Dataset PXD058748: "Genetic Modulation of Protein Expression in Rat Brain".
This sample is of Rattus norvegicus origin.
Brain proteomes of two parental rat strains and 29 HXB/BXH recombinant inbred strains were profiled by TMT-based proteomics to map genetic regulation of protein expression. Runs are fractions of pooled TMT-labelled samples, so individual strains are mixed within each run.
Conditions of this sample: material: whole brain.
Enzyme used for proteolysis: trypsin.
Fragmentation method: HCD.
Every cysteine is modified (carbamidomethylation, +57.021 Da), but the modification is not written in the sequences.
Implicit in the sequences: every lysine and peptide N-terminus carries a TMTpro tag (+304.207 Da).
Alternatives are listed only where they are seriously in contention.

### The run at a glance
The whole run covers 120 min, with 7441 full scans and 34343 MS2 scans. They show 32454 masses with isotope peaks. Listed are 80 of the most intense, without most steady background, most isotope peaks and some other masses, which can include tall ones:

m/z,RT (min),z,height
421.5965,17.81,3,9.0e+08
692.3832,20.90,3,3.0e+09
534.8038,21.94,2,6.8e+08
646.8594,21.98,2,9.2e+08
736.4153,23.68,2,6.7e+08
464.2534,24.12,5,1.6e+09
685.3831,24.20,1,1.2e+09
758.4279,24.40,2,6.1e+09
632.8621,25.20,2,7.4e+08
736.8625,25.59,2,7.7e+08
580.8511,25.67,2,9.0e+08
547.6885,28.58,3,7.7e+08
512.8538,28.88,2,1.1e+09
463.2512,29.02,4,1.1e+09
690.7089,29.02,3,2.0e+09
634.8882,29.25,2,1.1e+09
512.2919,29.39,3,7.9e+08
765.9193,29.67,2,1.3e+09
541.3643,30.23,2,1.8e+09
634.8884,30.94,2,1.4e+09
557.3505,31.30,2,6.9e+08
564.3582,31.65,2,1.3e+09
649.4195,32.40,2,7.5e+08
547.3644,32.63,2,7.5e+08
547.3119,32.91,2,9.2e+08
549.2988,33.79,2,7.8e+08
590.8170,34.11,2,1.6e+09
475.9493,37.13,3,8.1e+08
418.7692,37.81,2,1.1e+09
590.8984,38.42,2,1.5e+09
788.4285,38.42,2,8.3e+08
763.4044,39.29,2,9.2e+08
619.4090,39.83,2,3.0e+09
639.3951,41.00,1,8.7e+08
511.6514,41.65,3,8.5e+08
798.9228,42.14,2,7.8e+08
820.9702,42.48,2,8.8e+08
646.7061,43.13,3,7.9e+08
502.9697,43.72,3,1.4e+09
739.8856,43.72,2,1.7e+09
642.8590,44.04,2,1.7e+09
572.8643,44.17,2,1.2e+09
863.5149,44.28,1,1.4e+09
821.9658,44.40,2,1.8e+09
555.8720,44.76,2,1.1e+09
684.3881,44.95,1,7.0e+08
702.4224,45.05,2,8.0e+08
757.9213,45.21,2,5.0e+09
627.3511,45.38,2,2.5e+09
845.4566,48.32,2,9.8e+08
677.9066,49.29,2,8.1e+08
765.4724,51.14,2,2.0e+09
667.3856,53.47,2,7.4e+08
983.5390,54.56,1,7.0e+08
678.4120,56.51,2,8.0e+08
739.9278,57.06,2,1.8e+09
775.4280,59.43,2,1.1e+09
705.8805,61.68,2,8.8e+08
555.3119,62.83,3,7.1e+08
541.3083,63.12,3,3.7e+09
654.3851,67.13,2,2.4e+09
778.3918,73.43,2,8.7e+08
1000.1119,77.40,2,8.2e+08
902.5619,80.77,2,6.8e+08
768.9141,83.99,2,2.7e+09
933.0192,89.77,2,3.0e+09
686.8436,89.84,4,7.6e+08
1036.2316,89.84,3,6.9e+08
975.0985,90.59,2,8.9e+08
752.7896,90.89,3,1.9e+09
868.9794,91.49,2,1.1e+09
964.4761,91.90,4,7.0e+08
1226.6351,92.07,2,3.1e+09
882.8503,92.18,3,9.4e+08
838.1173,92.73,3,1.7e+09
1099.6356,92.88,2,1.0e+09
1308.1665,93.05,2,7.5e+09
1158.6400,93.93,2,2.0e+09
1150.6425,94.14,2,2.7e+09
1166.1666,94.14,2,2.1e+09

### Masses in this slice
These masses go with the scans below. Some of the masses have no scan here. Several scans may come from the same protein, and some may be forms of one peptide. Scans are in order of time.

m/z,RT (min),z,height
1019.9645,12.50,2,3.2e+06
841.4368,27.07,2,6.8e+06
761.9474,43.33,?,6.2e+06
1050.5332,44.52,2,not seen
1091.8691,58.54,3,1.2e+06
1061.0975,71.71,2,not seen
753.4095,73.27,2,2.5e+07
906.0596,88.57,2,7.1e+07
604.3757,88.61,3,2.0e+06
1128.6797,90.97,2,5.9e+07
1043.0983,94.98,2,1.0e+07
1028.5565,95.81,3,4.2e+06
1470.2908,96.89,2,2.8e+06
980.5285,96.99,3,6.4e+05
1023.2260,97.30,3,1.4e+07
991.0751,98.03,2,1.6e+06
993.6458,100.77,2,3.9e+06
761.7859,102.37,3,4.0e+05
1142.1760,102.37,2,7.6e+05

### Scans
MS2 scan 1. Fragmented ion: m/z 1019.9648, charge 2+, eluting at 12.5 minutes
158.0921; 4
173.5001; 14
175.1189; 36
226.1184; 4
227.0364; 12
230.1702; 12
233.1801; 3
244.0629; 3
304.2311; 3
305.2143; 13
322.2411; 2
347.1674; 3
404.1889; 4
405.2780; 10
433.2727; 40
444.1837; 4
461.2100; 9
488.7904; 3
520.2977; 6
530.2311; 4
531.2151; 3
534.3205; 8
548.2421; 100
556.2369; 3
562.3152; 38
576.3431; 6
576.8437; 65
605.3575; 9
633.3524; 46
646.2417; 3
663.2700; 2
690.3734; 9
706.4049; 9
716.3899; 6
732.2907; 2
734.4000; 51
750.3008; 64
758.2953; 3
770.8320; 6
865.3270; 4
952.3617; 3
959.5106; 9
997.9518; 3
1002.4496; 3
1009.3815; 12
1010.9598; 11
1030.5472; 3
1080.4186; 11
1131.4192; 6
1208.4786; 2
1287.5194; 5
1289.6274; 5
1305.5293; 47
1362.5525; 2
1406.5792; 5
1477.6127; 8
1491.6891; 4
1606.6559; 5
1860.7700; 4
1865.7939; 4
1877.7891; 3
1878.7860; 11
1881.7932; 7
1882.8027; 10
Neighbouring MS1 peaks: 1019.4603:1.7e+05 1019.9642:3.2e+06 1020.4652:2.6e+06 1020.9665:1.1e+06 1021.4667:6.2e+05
Shortlist:
#1 QEATPQAGSDSDSGGGDR [99%]
From: Heterogeneous nuclear ribonucleoprotein L-like (Hnrnpll, A0ABK0M262)
Assigned peaks: 158.0921 [y1-17]; 175.1189 [y1]; 226.1184 [int. PQ]; 305.2143 [whole tag]; 347.1674 [y3]; 404.1889 [y4]; 405.2780 [a1]; 433.2727 [b1]; 444.1837 [y5-17]; 461.2100 [y5]; 530.2311 [y6-18]; 531.2151 [y6-17]; 534.3205 [a2]; 548.2421 [y6]; 556.2369 [int. PQAGSD]; 562.3152 [b2]; 605.3575 [a3]; 633.3524 [b3]; 646.2417 [y7-17]; 663.2700 [y7]; 706.4049 [a4]; 716.3899 [b4-18]; 732.2907 [y8-18]; 734.4000 [b4]; 750.3008 [y8]; 865.3270 [y9]; 952.3617 [y10]; 959.5106 [b6]; 1009.3815 [y11]; 1010.9598 [precursor-18^2]; 1030.5472 [b7]; 1080.4186 [y12]; 1208.4786 [y13]; 1287.5194 [y14-18]; 1289.6274 [b10]; 1305.5293 [y14]; 1406.5792 [y15]; 1477.6127 [y16]; 1491.6891 [b12]; 1606.6559 [y17]

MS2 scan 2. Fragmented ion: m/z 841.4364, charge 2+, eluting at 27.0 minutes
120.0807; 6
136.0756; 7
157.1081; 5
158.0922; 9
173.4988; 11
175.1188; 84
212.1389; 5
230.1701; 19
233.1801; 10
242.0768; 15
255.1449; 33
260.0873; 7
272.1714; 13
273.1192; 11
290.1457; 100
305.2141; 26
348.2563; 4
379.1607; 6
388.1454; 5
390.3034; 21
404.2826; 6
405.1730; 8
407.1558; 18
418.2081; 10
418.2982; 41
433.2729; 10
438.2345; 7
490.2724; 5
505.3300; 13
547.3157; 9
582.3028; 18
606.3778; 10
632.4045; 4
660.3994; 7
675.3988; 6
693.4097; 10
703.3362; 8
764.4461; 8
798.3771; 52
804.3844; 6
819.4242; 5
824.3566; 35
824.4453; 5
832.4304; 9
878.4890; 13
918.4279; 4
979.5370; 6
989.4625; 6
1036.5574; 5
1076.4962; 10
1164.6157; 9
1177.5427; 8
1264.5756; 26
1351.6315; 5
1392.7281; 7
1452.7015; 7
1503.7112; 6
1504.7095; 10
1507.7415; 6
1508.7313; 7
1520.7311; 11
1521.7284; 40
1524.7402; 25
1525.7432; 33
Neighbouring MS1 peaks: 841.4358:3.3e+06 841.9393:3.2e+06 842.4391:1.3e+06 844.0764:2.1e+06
Shortlist:
#1 LSTSANTGQIDDR [99%]
From: Solute carrier family 41 member (Slc41a3, A0A8I6A7H0)
Assigned peaks: 157.1081 [y1-18]; 158.0922 [y1-17]; 175.1188 [y1]; 273.1192 [y2-17]; 290.1457 [y2]; 305.2141 [whole tag]; 388.1454 [y3-17]; 390.3034 [a1]; 405.1730 [y3]; 418.2982 [b1]; 505.3300 [b2]; 606.3778 [b3]; 675.3988 [b4-18]; 693.4097 [b4]; 703.3362 [y6]; 764.4461 [b5]; 804.3844 [y7]; 832.4304 [precursor-18^2]; 878.4890 [b6]; 918.4279 [y8]; 979.5370 [b7]; 989.4625 [y9]; 1036.5574 [b8]; 1076.4962 [y10]; 1164.6157 [b9]; 1177.5427 [y11]; 1264.5756 [y12]; 1392.7281 [b11]; 1507.7415 [b12]

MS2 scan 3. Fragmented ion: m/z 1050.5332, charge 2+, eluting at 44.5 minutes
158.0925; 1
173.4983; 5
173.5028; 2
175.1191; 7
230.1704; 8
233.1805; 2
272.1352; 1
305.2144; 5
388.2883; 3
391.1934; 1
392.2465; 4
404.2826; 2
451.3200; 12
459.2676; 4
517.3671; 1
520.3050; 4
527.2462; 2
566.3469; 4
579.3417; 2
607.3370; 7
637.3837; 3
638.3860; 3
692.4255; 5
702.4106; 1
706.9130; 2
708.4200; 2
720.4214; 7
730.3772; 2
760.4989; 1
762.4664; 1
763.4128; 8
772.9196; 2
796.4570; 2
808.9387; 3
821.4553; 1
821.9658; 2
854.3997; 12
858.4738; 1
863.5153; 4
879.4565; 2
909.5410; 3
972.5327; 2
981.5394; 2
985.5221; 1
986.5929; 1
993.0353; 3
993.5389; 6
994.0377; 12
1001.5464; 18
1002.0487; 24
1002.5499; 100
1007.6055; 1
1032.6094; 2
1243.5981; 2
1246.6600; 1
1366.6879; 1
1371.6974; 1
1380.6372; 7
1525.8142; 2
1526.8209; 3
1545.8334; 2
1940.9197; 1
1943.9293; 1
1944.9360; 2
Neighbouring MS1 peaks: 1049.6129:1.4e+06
Shortlist:
#1 SQSLPNSLDYAQTSER [90%]
From: Regulator of microtubule dynamics protein 3 (Rmdn3, Q66H15)
Assigned peaks: 158.0925 [y1-17]; 175.1191 [y1]; 305.2144 [whole tag]; 391.1934 [y3]; 392.2465 [b1]; 520.3050 [b2]; 579.3417 [a3]; 607.3370 [b3]; 692.4255 [a4]; 702.4106 [b4-18]; 720.4214 [b4]; 854.3997 [y7]; 1246.6600 [b9]; 1380.6372 [y12]

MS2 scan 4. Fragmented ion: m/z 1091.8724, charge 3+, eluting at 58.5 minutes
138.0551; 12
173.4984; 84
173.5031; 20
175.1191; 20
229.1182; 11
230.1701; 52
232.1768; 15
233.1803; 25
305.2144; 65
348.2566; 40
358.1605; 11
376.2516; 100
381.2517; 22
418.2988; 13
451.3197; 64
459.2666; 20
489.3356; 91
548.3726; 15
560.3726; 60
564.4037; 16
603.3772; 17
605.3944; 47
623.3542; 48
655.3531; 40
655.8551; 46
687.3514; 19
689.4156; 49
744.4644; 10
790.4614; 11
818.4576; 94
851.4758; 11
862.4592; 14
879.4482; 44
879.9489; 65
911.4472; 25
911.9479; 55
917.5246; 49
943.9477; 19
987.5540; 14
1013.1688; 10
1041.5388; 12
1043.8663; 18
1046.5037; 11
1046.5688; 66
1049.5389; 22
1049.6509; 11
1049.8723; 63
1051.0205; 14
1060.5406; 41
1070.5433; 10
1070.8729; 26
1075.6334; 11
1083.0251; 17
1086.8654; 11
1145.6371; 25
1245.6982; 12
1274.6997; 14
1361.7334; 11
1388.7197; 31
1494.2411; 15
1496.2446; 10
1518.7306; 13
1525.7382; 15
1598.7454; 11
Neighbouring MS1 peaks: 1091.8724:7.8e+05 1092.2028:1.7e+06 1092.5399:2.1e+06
Shortlist:
#1 ALAEEVEVQDGPNEDGNM(ox)FM(ox)RPGK [99%]
From: Cytochrome c-1 (Cyc1, D3ZFQ8)
Assigned peaks: 305.2144 [whole tag]; 348.2566 [a1]; 358.1605 [int. EEV]; 376.2516 [b1]; 381.2517 [y4^2]; 451.3197 [y1]; 489.3356 [b2]; 560.3726 [b3]; 605.3944 [y3]; 655.3531 [y9-64^2]; 655.8551 [y9-64^2 isotope]; 687.3514 [y9^2]; 689.4156 [b4]; 744.4644 [y4-17]; 790.4614 [a5]; 818.4576 [b5]; 917.5246 [b6]; 1046.5688 [b7]; 1070.5433 [precursor-64^3]; 1070.8729 [precursor-64^3 isotope]; 1145.6371 [b8]; 1388.7197 [b10]

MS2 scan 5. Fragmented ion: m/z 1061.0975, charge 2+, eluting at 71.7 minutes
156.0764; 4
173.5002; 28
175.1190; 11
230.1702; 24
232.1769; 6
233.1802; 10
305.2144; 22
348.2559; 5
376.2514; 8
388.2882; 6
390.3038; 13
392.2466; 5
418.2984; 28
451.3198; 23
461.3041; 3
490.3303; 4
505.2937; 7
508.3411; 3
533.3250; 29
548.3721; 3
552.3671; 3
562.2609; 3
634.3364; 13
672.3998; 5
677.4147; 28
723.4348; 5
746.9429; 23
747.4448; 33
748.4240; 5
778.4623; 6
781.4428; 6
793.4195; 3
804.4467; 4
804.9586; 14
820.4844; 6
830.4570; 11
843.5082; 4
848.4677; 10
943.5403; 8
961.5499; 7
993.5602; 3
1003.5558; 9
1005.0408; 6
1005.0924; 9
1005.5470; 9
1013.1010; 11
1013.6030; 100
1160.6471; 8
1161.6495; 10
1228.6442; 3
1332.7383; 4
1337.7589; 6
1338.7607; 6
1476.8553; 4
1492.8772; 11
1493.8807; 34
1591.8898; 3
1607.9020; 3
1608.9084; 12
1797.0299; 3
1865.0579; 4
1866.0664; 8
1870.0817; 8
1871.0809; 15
Shortlist:
#1 AEEITIPADVTPEK [99%]
From: Mitochondrial Rho GTPase 2 (Rhot2, Q7TSA0)
Assigned peaks: 305.2144 [whole tag]; 348.2559 [a1]; 376.2514 [b1]; 451.3198 [y1]; 505.2937 [b2]; 634.3364 [b3]; 677.4147 [y3]; 778.4623 [y4]; 830.4570 [b5-18]; 848.4677 [b5]; 943.5403 [b6-18]; 961.5499 [b6]; 1160.6471 [y8]; 1161.6495 [y8 isotope]

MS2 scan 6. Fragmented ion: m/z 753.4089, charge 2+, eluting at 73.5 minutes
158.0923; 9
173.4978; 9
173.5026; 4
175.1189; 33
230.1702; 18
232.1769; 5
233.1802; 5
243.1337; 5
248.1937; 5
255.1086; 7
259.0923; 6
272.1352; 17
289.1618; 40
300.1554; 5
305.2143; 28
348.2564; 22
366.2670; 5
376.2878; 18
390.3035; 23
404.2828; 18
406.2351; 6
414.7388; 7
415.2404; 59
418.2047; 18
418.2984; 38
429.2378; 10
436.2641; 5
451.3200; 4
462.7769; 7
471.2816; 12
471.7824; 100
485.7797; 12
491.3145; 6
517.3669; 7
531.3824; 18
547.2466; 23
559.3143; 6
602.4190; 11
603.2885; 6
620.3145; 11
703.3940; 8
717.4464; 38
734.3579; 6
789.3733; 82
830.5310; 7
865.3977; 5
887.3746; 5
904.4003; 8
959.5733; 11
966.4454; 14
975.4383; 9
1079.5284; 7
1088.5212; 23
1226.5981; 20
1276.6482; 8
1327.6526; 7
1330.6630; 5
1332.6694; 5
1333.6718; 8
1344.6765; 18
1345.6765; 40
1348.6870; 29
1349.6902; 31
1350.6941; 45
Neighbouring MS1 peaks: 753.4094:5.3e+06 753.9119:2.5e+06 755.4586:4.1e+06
Shortlist:
#1 ILADLEEENR [99%]
From: Dystrophin (Dmd, P11530)
Assigned peaks: 158.0923 [y1-17]; 175.1189 [y1]; 272.1352 [y2-17]; 289.1618 [y2]; 300.1554 [int. LAD]; 305.2143 [whole tag]; 390.3035 [a1]; 418.2047 [y3]; 418.2984 [b1]; 531.3824 [b2]; 547.2466 [y4]; 602.4190 [b3]; 717.4464 [b4]; 789.3733 [y6]; 830.5310 [b5]; 887.3746 [y7-17]; 904.4003 [y7]; 959.5733 [b6]; 975.4383 [y8]; 1088.5212 [y9]

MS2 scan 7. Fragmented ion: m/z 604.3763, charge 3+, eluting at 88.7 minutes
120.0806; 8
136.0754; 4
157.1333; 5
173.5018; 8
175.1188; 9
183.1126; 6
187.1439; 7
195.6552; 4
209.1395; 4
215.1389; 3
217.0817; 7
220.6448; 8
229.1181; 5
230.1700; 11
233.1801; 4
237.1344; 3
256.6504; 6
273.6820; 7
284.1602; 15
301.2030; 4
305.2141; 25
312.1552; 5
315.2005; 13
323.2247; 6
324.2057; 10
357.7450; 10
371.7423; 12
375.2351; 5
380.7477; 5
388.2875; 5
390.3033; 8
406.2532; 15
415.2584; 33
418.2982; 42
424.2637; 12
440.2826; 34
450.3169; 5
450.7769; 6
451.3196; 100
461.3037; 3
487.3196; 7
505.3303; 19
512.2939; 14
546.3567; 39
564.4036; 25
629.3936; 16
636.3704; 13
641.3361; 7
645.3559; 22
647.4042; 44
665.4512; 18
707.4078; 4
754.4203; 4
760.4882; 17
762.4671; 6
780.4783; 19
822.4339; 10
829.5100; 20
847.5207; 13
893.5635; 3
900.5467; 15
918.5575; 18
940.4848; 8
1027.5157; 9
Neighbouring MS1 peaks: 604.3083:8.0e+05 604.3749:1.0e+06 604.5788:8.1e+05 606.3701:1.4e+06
Shortlist:
#1 IQTLSAIDTIK [99%]
From: Galectin (Lgalsl, B4F7A3)
Assigned peaks: 187.1439 [int. TL-28]; 215.1389 [int. TL]; 217.0817 [int. DT]; 229.1181 [int. ID]; 305.2141 [whole tag]; 390.3033 [a1]; 418.2982 [b1]; 451.3196 [y1]; 546.3567 [b2]; 564.4036 [y2]; 629.3936 [b3-18]; 647.4042 [b3]; 665.4512 [y3]; 760.4882 [b4]; 762.4671 [y4-18]; 780.4783 [y4]; 829.5100 [b5-18]; 847.5207 [b5]; 893.5635 [y5]; 900.5467 [b6-18]; 918.5575 [b6]

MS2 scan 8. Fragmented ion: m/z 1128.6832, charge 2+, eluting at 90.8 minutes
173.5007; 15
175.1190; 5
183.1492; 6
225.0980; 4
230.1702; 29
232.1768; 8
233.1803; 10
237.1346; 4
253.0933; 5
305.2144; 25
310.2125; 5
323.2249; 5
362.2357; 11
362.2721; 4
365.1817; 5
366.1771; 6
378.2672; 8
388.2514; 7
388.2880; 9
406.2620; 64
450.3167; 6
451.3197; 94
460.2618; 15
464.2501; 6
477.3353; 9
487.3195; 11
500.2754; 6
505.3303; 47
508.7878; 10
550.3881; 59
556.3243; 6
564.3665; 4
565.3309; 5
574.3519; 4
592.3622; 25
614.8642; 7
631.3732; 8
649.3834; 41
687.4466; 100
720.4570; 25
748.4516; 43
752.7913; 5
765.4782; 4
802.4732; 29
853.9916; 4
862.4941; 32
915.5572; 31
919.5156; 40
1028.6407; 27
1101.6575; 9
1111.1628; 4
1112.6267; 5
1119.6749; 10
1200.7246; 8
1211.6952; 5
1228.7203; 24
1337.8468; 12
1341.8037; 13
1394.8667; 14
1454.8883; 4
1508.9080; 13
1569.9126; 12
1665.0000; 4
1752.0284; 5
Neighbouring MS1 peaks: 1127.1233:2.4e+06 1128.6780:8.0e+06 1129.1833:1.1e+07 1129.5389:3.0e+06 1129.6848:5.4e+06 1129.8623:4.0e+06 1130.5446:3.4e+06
Shortlist:
#1 TVSGVNGPLVILDHVK [99%]
From: V-type proton ATPase subunit B, brain isoform (Atp6v1b2, P62815)
Assigned peaks: 225.0980 [int. DH-28]; 237.1346 [int. HV]; 253.0933 [int. DH]; 305.2144 [whole tag]; 310.2125 [int. PLV]; 366.1771 [int. LDH]; 378.2672 [a1]; 406.2620 [b1]; 451.3197 [y1]; 477.3353 [a2]; 487.3195 [b2-18]; 505.3303 [b2]; 550.3881 [y2]; 564.3665 [a3]; 574.3519 [b3-18]; 592.3622 [b3]; 631.3732 [b4-18]; 649.3834 [b4]; 687.4466 [y3]; 720.4570 [a5]; 748.4516 [b5]; 802.4732 [y4]; 853.9916 [b14^2]; 862.4941 [b6]; 915.5572 [y5]; 919.5156 [b7]; 1028.6407 [y6]; 1112.6267 [b9-17]; 1119.6749 [precursor-18^2]; 1200.7246 [a10]; 1211.6952 [b10-17]; 1228.7203 [b10]; 1337.8468 [y9]; 1341.8037 [b11]; 1394.8667 [y10]; 1454.8883 [b12]; 1508.9080 [y11]; 1569.9126 [b13]; 1665.0000 [y13]; 1752.0284 [y14]

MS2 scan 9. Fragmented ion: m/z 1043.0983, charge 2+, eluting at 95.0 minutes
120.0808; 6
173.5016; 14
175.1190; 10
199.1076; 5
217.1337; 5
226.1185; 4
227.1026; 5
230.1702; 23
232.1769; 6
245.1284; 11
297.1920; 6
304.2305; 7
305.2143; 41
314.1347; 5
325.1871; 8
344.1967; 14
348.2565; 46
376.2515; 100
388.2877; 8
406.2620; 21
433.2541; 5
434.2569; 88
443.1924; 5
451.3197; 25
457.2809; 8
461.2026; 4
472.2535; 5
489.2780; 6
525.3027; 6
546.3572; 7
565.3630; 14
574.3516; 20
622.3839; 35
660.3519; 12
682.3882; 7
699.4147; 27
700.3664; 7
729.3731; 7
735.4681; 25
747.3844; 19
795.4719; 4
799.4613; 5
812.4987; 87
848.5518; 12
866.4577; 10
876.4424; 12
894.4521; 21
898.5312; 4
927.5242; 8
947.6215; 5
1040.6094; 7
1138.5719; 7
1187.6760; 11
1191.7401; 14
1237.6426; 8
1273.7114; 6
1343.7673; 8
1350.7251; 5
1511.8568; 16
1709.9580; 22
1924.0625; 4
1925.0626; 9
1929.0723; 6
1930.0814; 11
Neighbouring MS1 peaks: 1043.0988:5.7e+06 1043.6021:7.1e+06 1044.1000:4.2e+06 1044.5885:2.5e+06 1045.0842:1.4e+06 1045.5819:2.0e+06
Shortlist:
#1 EPESFPFVILGNK [99%]
From: Ras-related protein Rab-9A (Rab9a, Q99P75)
Assigned peaks: 120.0808 [imm. F]; 305.2143 [whole tag]; 314.1347 [int. PES]; 344.1967 [int. PFV]; 406.2620 [a1]; 434.2569 [b1]; 451.3197 [y1]; 457.2809 [int. PFVI]; 461.2026 [int. PESF]; 565.3630 [y2]; 622.3839 [y3]; 660.3519 [b3]; 729.3731 [b4-18]; 735.4681 [y4]; 747.3844 [b4]; 848.5518 [y5]; 866.4577 [a5]; 876.4424 [b5-18]; 894.4521 [b5]; 947.6215 [y6]; 1138.5719 [b7]; 1191.7401 [y8]; 1237.6426 [b8]; 1350.7251 [b9]

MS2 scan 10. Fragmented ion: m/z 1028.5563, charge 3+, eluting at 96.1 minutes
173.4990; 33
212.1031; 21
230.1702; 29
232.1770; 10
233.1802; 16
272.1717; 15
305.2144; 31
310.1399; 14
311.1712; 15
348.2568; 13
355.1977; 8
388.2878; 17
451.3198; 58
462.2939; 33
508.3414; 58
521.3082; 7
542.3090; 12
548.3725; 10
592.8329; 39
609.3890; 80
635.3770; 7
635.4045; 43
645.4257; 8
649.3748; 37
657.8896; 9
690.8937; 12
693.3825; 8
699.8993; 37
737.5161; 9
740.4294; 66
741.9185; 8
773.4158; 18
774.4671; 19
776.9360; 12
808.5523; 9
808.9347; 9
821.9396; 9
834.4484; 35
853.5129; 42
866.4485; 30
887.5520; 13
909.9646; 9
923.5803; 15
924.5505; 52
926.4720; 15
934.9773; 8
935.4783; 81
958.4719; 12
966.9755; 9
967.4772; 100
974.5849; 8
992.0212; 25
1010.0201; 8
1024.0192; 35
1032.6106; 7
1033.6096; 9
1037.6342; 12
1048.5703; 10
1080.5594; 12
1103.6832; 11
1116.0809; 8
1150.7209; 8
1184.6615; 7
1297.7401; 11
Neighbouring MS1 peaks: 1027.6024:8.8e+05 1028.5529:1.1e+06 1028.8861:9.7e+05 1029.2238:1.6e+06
Shortlist:
#1 KADCTITM(ox)ADSDLLALMTGK [99%]
From: Sterol carrier protein 2 (Scp2, P11915)
Assigned peaks: 305.2144 [whole tag]; 451.3198 [y1]; 462.2939 [b3^2]; 508.3414 [y2]; 542.3090 [b4^2]; 592.8329 [b5^2]; 609.3890 [y3]; 649.3748 [b6^2]; 690.8937 [b7-18^2]; 699.8993 [b7^2]; 737.5161 [b1]; 740.4294 [y4]; 773.4158 [b8^2]; 808.5523 [b2]; 808.9347 [b9^2]; 853.5129 [y5]; 866.4485 [b10^2]; 909.9646 [b11^2]; 923.5803 [b3]; 924.5505 [y6]; 958.4719 [b12-18^2]; 967.4772 [b12^2]; 992.0212 [y16-18^2]; 1024.0192 [b13^2]; 1037.6342 [y7]; 1080.5594 [b14^2]; 1116.0809 [b15^2]; 1150.7209 [y8]; 1184.6615 [b5]; 1297.7401 [b6]

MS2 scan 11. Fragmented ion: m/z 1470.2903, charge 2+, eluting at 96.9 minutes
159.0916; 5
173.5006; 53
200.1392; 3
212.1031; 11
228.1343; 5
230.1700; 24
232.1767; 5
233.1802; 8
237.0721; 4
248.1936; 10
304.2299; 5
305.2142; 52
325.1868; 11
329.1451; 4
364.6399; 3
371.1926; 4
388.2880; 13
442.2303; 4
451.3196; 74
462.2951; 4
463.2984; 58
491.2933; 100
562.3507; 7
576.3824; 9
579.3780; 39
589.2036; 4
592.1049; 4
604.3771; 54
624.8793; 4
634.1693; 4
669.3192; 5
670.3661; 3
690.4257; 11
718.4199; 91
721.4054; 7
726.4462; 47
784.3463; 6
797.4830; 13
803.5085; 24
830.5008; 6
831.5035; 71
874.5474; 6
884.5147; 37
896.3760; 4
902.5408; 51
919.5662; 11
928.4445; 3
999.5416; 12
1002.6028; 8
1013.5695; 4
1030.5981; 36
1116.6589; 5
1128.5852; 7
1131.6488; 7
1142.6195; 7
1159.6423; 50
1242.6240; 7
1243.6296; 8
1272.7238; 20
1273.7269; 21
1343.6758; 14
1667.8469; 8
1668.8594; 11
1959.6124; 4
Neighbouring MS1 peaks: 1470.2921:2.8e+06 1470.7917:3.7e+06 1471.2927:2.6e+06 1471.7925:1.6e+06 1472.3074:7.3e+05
Shortlist:
#1 WLNLAQELPNITNEDSAFQK [99%]
From: Regulator of microtubule dynamics protein 3 (Rmdn3, Q66H15)
Assigned peaks: 159.0916 [imm. W]; 200.1392 [int. LN-28]; 212.1031 [int. PN]; 228.1343 [int. LN]; 305.2142 [whole tag]; 325.1868 [int. LPN]; 329.1451 [int. AQE]; 371.1926 [int. QEL]; 442.2303 [int. LAQE]; 451.3196 [y1]; 463.2984 [a1]; 491.2933 [b1]; 562.3507 [y2-17]; 576.3824 [a2]; 579.3780 [y2]; 604.3771 [b2]; 669.3192 [int. PNITNE]; 690.4257 [a3]; 718.4199 [b3]; 726.4462 [y3]; 797.4830 [y4]; 803.5085 [a4]; 831.5035 [b4]; 874.5474 [a5]; 884.5147 [y5]; 902.5408 [b5]; 999.5416 [y6]; 1002.6028 [a6]; 1013.5695 [b6-17]; 1030.5981 [b6]; 1128.5852 [y7]; 1131.6488 [a7]; 1142.6195 [b7-17]; 1159.6423 [b7]; 1242.6240 [y8]; 1243.6296 [y8 isotope]; 1272.7238 [b8]; 1273.7269 [b8 isotope]; 1343.6758 [y9]; 1667.8469 [y12]; 1668.8594 [y12 isotope]

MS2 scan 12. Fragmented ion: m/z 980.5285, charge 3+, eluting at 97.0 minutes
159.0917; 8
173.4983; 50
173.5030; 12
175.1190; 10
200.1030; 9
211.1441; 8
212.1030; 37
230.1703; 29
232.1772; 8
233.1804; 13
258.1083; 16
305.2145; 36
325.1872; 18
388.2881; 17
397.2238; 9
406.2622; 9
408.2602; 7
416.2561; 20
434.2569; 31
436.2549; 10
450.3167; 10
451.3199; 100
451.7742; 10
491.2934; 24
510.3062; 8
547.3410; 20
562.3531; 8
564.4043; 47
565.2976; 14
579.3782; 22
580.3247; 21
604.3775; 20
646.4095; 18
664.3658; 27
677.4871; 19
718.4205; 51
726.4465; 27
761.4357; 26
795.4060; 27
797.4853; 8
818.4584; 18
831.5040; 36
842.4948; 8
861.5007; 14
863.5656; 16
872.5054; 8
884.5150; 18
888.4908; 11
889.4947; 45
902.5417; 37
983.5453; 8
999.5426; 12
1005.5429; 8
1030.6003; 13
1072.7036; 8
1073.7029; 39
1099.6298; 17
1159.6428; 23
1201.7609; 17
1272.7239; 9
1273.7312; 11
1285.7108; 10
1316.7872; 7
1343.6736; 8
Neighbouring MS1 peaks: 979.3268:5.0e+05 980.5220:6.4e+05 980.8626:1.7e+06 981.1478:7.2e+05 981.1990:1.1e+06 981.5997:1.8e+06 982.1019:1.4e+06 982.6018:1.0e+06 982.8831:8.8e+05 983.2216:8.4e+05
The same neutral mass as scan 11, in a different charge state and at about the same time. Recurring here: scan 11's b8, y1, y2, y3, y4, y5, y6 and y9.
Shortlist:
#1 WLNLAQELPNITNEDSAFQK [99%]
From: Regulator of microtubule dynamics protein 3 (Rmdn3, Q66H15)
Assigned peaks: 159.0917 [imm. W]; 305.2145 [whole tag]; 325.1872 [int. LPN]; 451.3199 [y1]; 491.2934 [b1]; 562.3531 [y2-17]; 579.3782 [y2]; 604.3775 [b2]; 718.4205 [b3]; 726.4465 [y3]; 797.4853 [y4]; 831.5040 [b4]; 884.5150 [y5]; 902.5417 [b5]; 999.5426 [y6]; 1030.6003 [b6]; 1159.6428 [b7]; 1272.7239 [b8]; 1273.7312 [b8 isotope]; 1343.6736 [y9]

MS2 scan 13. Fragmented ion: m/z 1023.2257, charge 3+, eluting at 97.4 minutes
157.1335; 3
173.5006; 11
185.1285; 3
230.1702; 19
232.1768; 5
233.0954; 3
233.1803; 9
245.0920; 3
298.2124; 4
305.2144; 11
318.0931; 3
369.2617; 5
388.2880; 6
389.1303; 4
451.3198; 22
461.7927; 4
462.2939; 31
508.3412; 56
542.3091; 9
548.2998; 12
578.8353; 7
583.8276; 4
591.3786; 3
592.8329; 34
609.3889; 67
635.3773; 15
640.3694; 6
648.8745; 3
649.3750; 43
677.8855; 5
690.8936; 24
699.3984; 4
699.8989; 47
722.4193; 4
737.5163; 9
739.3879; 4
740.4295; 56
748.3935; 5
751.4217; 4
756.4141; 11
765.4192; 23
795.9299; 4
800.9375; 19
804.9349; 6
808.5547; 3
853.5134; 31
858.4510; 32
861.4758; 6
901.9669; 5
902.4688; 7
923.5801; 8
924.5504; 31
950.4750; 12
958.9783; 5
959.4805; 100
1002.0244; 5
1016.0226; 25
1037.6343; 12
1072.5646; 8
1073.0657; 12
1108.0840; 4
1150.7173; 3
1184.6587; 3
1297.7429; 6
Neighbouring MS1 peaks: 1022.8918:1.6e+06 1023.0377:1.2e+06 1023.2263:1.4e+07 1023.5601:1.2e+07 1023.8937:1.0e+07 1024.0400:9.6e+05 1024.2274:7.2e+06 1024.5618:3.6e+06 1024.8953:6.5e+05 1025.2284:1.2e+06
Against scan 10, this peptide measures about 15.99 Da lighter. The peaks in common include that scan's y1, y2, y3, y4, y5, y6, y7 and y8. Moved by the same mass, divided by the ion's charge: scan 10's b8^2 to 765.4192, b9^2 to 800.9375, b10^2 to 858.4510, b11^2 to 901.9669, b12^2 to 959.4805.
Shortlist:
#1 KADCTITMADSDLLALMTGK [99%]
From: Sterol carrier protein 2 (Scp2, P11915)
Assigned peaks: 157.1335 [int. LA-28]; 185.1285 [int. LA]; 233.0954 [int. TM]; 298.2124 [int. LLA]; 305.2144 [whole tag]; 318.0931 [int. DSD]; 369.2617 [b1^2]; 389.1303 [int. ADSD]; 451.3198 [y1]; 462.2939 [b3^2]; 508.3412 [y2]; 542.3091 [b4^2]; 583.8276 [b5-18^2]; 591.3786 [y3-18]; 592.8329 [b5^2]; 609.3889 [y3]; 640.3694 [b6-18^2]; 649.3750 [b6^2]; 690.8936 [b7-18^2]; 699.8989 [b7^2]; 722.4193 [y4-18]; 737.5163 [b1]; 740.4295 [y4]; 756.4141 [b8-18^2]; 765.4192 [b8^2]; 800.9375 [b9^2]; 808.5547 [b2]; 853.5134 [y5]; 858.4510 [b10^2]; 901.9669 [b11^2]; 902.4688 [b11^2 isotope]; 923.5801 [b3]; 924.5504 [y6]; 950.4750 [b12-18^2]; 959.4805 [b12^2]; 1016.0226 [b13^2]; 1037.6343 [y7]; 1072.5646 [b14^2]; 1073.0657 [b14^2 isotope]; 1108.0840 [b15^2]; 1150.7173 [y8]; 1184.6587 [b5]; 1297.7429 [b6]

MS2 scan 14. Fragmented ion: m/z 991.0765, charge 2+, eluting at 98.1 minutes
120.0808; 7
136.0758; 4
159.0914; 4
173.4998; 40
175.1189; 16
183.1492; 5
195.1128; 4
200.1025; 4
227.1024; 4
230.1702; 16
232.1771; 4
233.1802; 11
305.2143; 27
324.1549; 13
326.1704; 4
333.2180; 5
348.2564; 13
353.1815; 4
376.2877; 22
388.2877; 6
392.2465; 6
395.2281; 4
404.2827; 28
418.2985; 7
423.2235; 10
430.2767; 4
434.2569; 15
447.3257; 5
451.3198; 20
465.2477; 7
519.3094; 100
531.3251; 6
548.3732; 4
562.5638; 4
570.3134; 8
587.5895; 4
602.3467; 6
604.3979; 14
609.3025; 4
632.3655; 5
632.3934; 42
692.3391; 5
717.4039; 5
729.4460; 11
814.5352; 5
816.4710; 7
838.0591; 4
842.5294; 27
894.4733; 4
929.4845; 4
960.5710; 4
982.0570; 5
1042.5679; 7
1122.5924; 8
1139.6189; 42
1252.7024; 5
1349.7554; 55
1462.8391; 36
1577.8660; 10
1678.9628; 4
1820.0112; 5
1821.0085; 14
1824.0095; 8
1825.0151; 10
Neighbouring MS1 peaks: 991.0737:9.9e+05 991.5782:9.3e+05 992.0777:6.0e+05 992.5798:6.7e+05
Shortlist:
#1 VDLPLPPEVWTAALR [99%]
From: Neurexin-2 (Nrxn2, Q63374)
Assigned peaks: 159.0914 [imm. W]; 175.1189 [y1]; 195.1128 [int. PP]; 227.1024 [int. PE]; 305.2143 [whole tag]; 324.1549 [int. PPE]; 326.1704 [int. DLP]; 376.2877 [a1]; 404.2827 [b1]; 423.2235 [int. PPEV]; 430.2767 [y4]; 519.3094 [b2]; 531.3251 [y5]; 570.3134 [y10^2]; 604.3979 [a3]; 609.3025 [int. PPEVW]; 632.3934 [b3]; 717.4039 [y6]; 729.4460 [b4]; 814.5352 [a5]; 816.4710 [y7]; 842.5294 [b5]; 1042.5679 [y9]; 1122.5924 [y10-17]; 1139.6189 [y10]; 1252.7024 [y11]; 1349.7554 [y12]; 1462.8391 [y13]; 1577.8660 [y14]

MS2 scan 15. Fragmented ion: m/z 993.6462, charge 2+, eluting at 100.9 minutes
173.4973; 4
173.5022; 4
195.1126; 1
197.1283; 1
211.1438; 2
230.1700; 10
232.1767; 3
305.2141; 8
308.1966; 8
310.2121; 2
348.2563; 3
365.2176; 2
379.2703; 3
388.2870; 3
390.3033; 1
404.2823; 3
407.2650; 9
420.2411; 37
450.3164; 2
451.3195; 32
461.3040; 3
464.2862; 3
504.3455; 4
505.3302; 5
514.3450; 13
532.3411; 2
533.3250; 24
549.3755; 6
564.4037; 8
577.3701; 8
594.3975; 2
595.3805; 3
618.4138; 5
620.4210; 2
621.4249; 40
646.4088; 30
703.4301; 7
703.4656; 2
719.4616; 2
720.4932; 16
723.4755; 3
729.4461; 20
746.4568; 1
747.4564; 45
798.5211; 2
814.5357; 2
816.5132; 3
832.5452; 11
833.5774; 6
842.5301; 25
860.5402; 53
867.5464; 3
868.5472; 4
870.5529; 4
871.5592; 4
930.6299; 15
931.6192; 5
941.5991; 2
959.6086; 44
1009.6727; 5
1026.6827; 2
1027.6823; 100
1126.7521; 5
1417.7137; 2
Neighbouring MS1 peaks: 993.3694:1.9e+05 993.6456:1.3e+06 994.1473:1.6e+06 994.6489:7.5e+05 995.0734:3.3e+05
Shortlist:
#1 DLLTLVPPLVGLK [99%]
From: Solute carrier family 41 member (Slc41a3, A0A8I6A7H0)
Assigned peaks: 195.1126 [int. PP]; 197.1283 [int. VP]; 211.1438 [int. PL]; 305.2141 [whole tag]; 308.1966 [int. PPL]; 310.2121 [int. LVP]; 407.2650 [int. LVPP]; 420.2411 [b1]; 451.3195 [y1]; 464.2862 [int. PPLVG]; 505.3302 [a2]; 514.3450 [y7^2]; 533.3250 [b2]; 564.4037 [y2]; 577.3701 [int. PPLVGL]; 618.4138 [a3]; 620.4210 [y9^2]; 621.4249 [y3]; 646.4088 [b3]; 703.4656 [y4-17]; 719.4616 [a4]; 720.4932 [y4]; 729.4461 [b4-18]; 747.4564 [b4]; 832.5452 [a5]; 833.5774 [y5]; 842.5301 [b5-18]; 860.5402 [b5]; 930.6299 [y6]; 931.6192 [a6]; 941.5991 [b6-18]; 959.6086 [b6]; 1027.6823 [y7]; 1126.7521 [y8]

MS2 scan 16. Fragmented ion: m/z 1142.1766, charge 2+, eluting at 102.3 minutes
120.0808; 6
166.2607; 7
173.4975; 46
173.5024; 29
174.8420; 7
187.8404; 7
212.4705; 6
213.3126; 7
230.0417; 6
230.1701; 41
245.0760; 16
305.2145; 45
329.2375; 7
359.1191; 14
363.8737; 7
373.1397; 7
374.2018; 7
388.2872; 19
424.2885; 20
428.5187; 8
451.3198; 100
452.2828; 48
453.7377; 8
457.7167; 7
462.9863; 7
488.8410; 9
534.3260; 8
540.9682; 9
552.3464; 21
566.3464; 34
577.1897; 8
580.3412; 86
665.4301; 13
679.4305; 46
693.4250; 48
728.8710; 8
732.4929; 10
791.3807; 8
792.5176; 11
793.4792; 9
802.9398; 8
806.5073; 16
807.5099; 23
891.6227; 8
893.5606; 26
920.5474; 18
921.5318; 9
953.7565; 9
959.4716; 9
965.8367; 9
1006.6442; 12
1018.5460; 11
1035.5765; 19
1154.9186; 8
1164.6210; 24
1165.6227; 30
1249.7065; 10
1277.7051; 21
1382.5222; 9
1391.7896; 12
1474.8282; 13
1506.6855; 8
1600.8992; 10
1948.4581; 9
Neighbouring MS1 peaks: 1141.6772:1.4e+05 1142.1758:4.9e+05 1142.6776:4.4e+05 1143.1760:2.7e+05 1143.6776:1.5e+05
Shortlist:
#1 FQILNDEIITILDK [99%]
From: Cytoplasmic FMR1-interacting protein (Cyfip1, A0ABK0LKV3)
Assigned peaks: 120.0808 [imm. F]; 245.0760 [int. DE]; 305.2145 [whole tag]; 359.1191 [int. NDE]; 424.2885 [a1]; 451.3198 [y1]; 452.2828 [b1]; 552.3464 [a2]; 566.3464 [y2]; 580.3412 [b2]; 665.4301 [a3]; 679.4305 [y3]; 693.4250 [b3]; 792.5176 [y4]; 806.5073 [b4]; 893.5606 [y5]; 920.5474 [b5]; 1006.6442 [y6]; 1018.5460 [b6-17]; 1035.5765 [b6]; 1164.6210 [b7]; 1165.6227 [b7 isotope]; 1249.7065 [a8]; 1277.7051 [b8]

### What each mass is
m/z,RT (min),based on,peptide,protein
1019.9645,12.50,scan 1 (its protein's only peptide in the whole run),QEATPQAGSDSDSGGGDR,Hnrnpll (rests on one peptide)
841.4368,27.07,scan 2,LSTSANTGQIDDR,Slc41a3
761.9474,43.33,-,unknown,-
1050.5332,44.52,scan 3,SQSLPNSLDYAQTSER,Rmdn3
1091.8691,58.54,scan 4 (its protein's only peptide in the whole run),ALAEEVEVQDGPNEDGNM(ox)FM(ox)RPGK,Cyc1 (rests on one peptide)
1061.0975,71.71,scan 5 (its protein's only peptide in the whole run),AEEITIPADVTPEK,Rhot2 (rests on one peptide)
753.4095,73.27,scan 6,ILADLEEENR,Dmd
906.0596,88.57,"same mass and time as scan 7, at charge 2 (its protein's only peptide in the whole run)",IQTLSAIDTIK,Lgalsl (rests on one peptide)
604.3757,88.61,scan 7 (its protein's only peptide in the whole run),IQTLSAIDTIK,Lgalsl (rests on one peptide)
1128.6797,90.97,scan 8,TVSGVNGPLVILDHVK,Atp6v1b2
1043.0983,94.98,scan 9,EPESFPFVILGNK,Rab9a
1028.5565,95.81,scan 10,KADCTITM(ox)ADSDLLALMTGK,Scp2
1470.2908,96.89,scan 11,WLNLAQELPNITNEDSAFQK,Rmdn3
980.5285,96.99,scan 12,WLNLAQELPNITNEDSAFQK,Rmdn3
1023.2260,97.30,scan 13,KADCTITMADSDLLALMTGK,Scp2
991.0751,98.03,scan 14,VDLPLPPEVWTAALR,Nrxn2
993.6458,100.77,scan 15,DLLTLVPPLVGLK,Slc41a3
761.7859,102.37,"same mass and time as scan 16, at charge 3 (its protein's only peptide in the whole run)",FQILNDEIITILDK,Cyfip1 (rests on one peptide)
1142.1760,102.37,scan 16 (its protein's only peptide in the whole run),FQILNDEIITILDK,Cyfip1 (rests on one peptide)

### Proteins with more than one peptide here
- Scans 2 and 15: 2 peptides of Solute carrier family 41 member (Slc41a3, A0A8I6A7H0). These scans cover residues 148-160 and 171-183 of its 535 residues.
- Scans 3, 11 and 12: 2 peptides of Regulator of microtubule dynamics protein 3 (Rmdn3, Q66H15). These scans cover residues 44-59 and 441-460 of its 471 residues.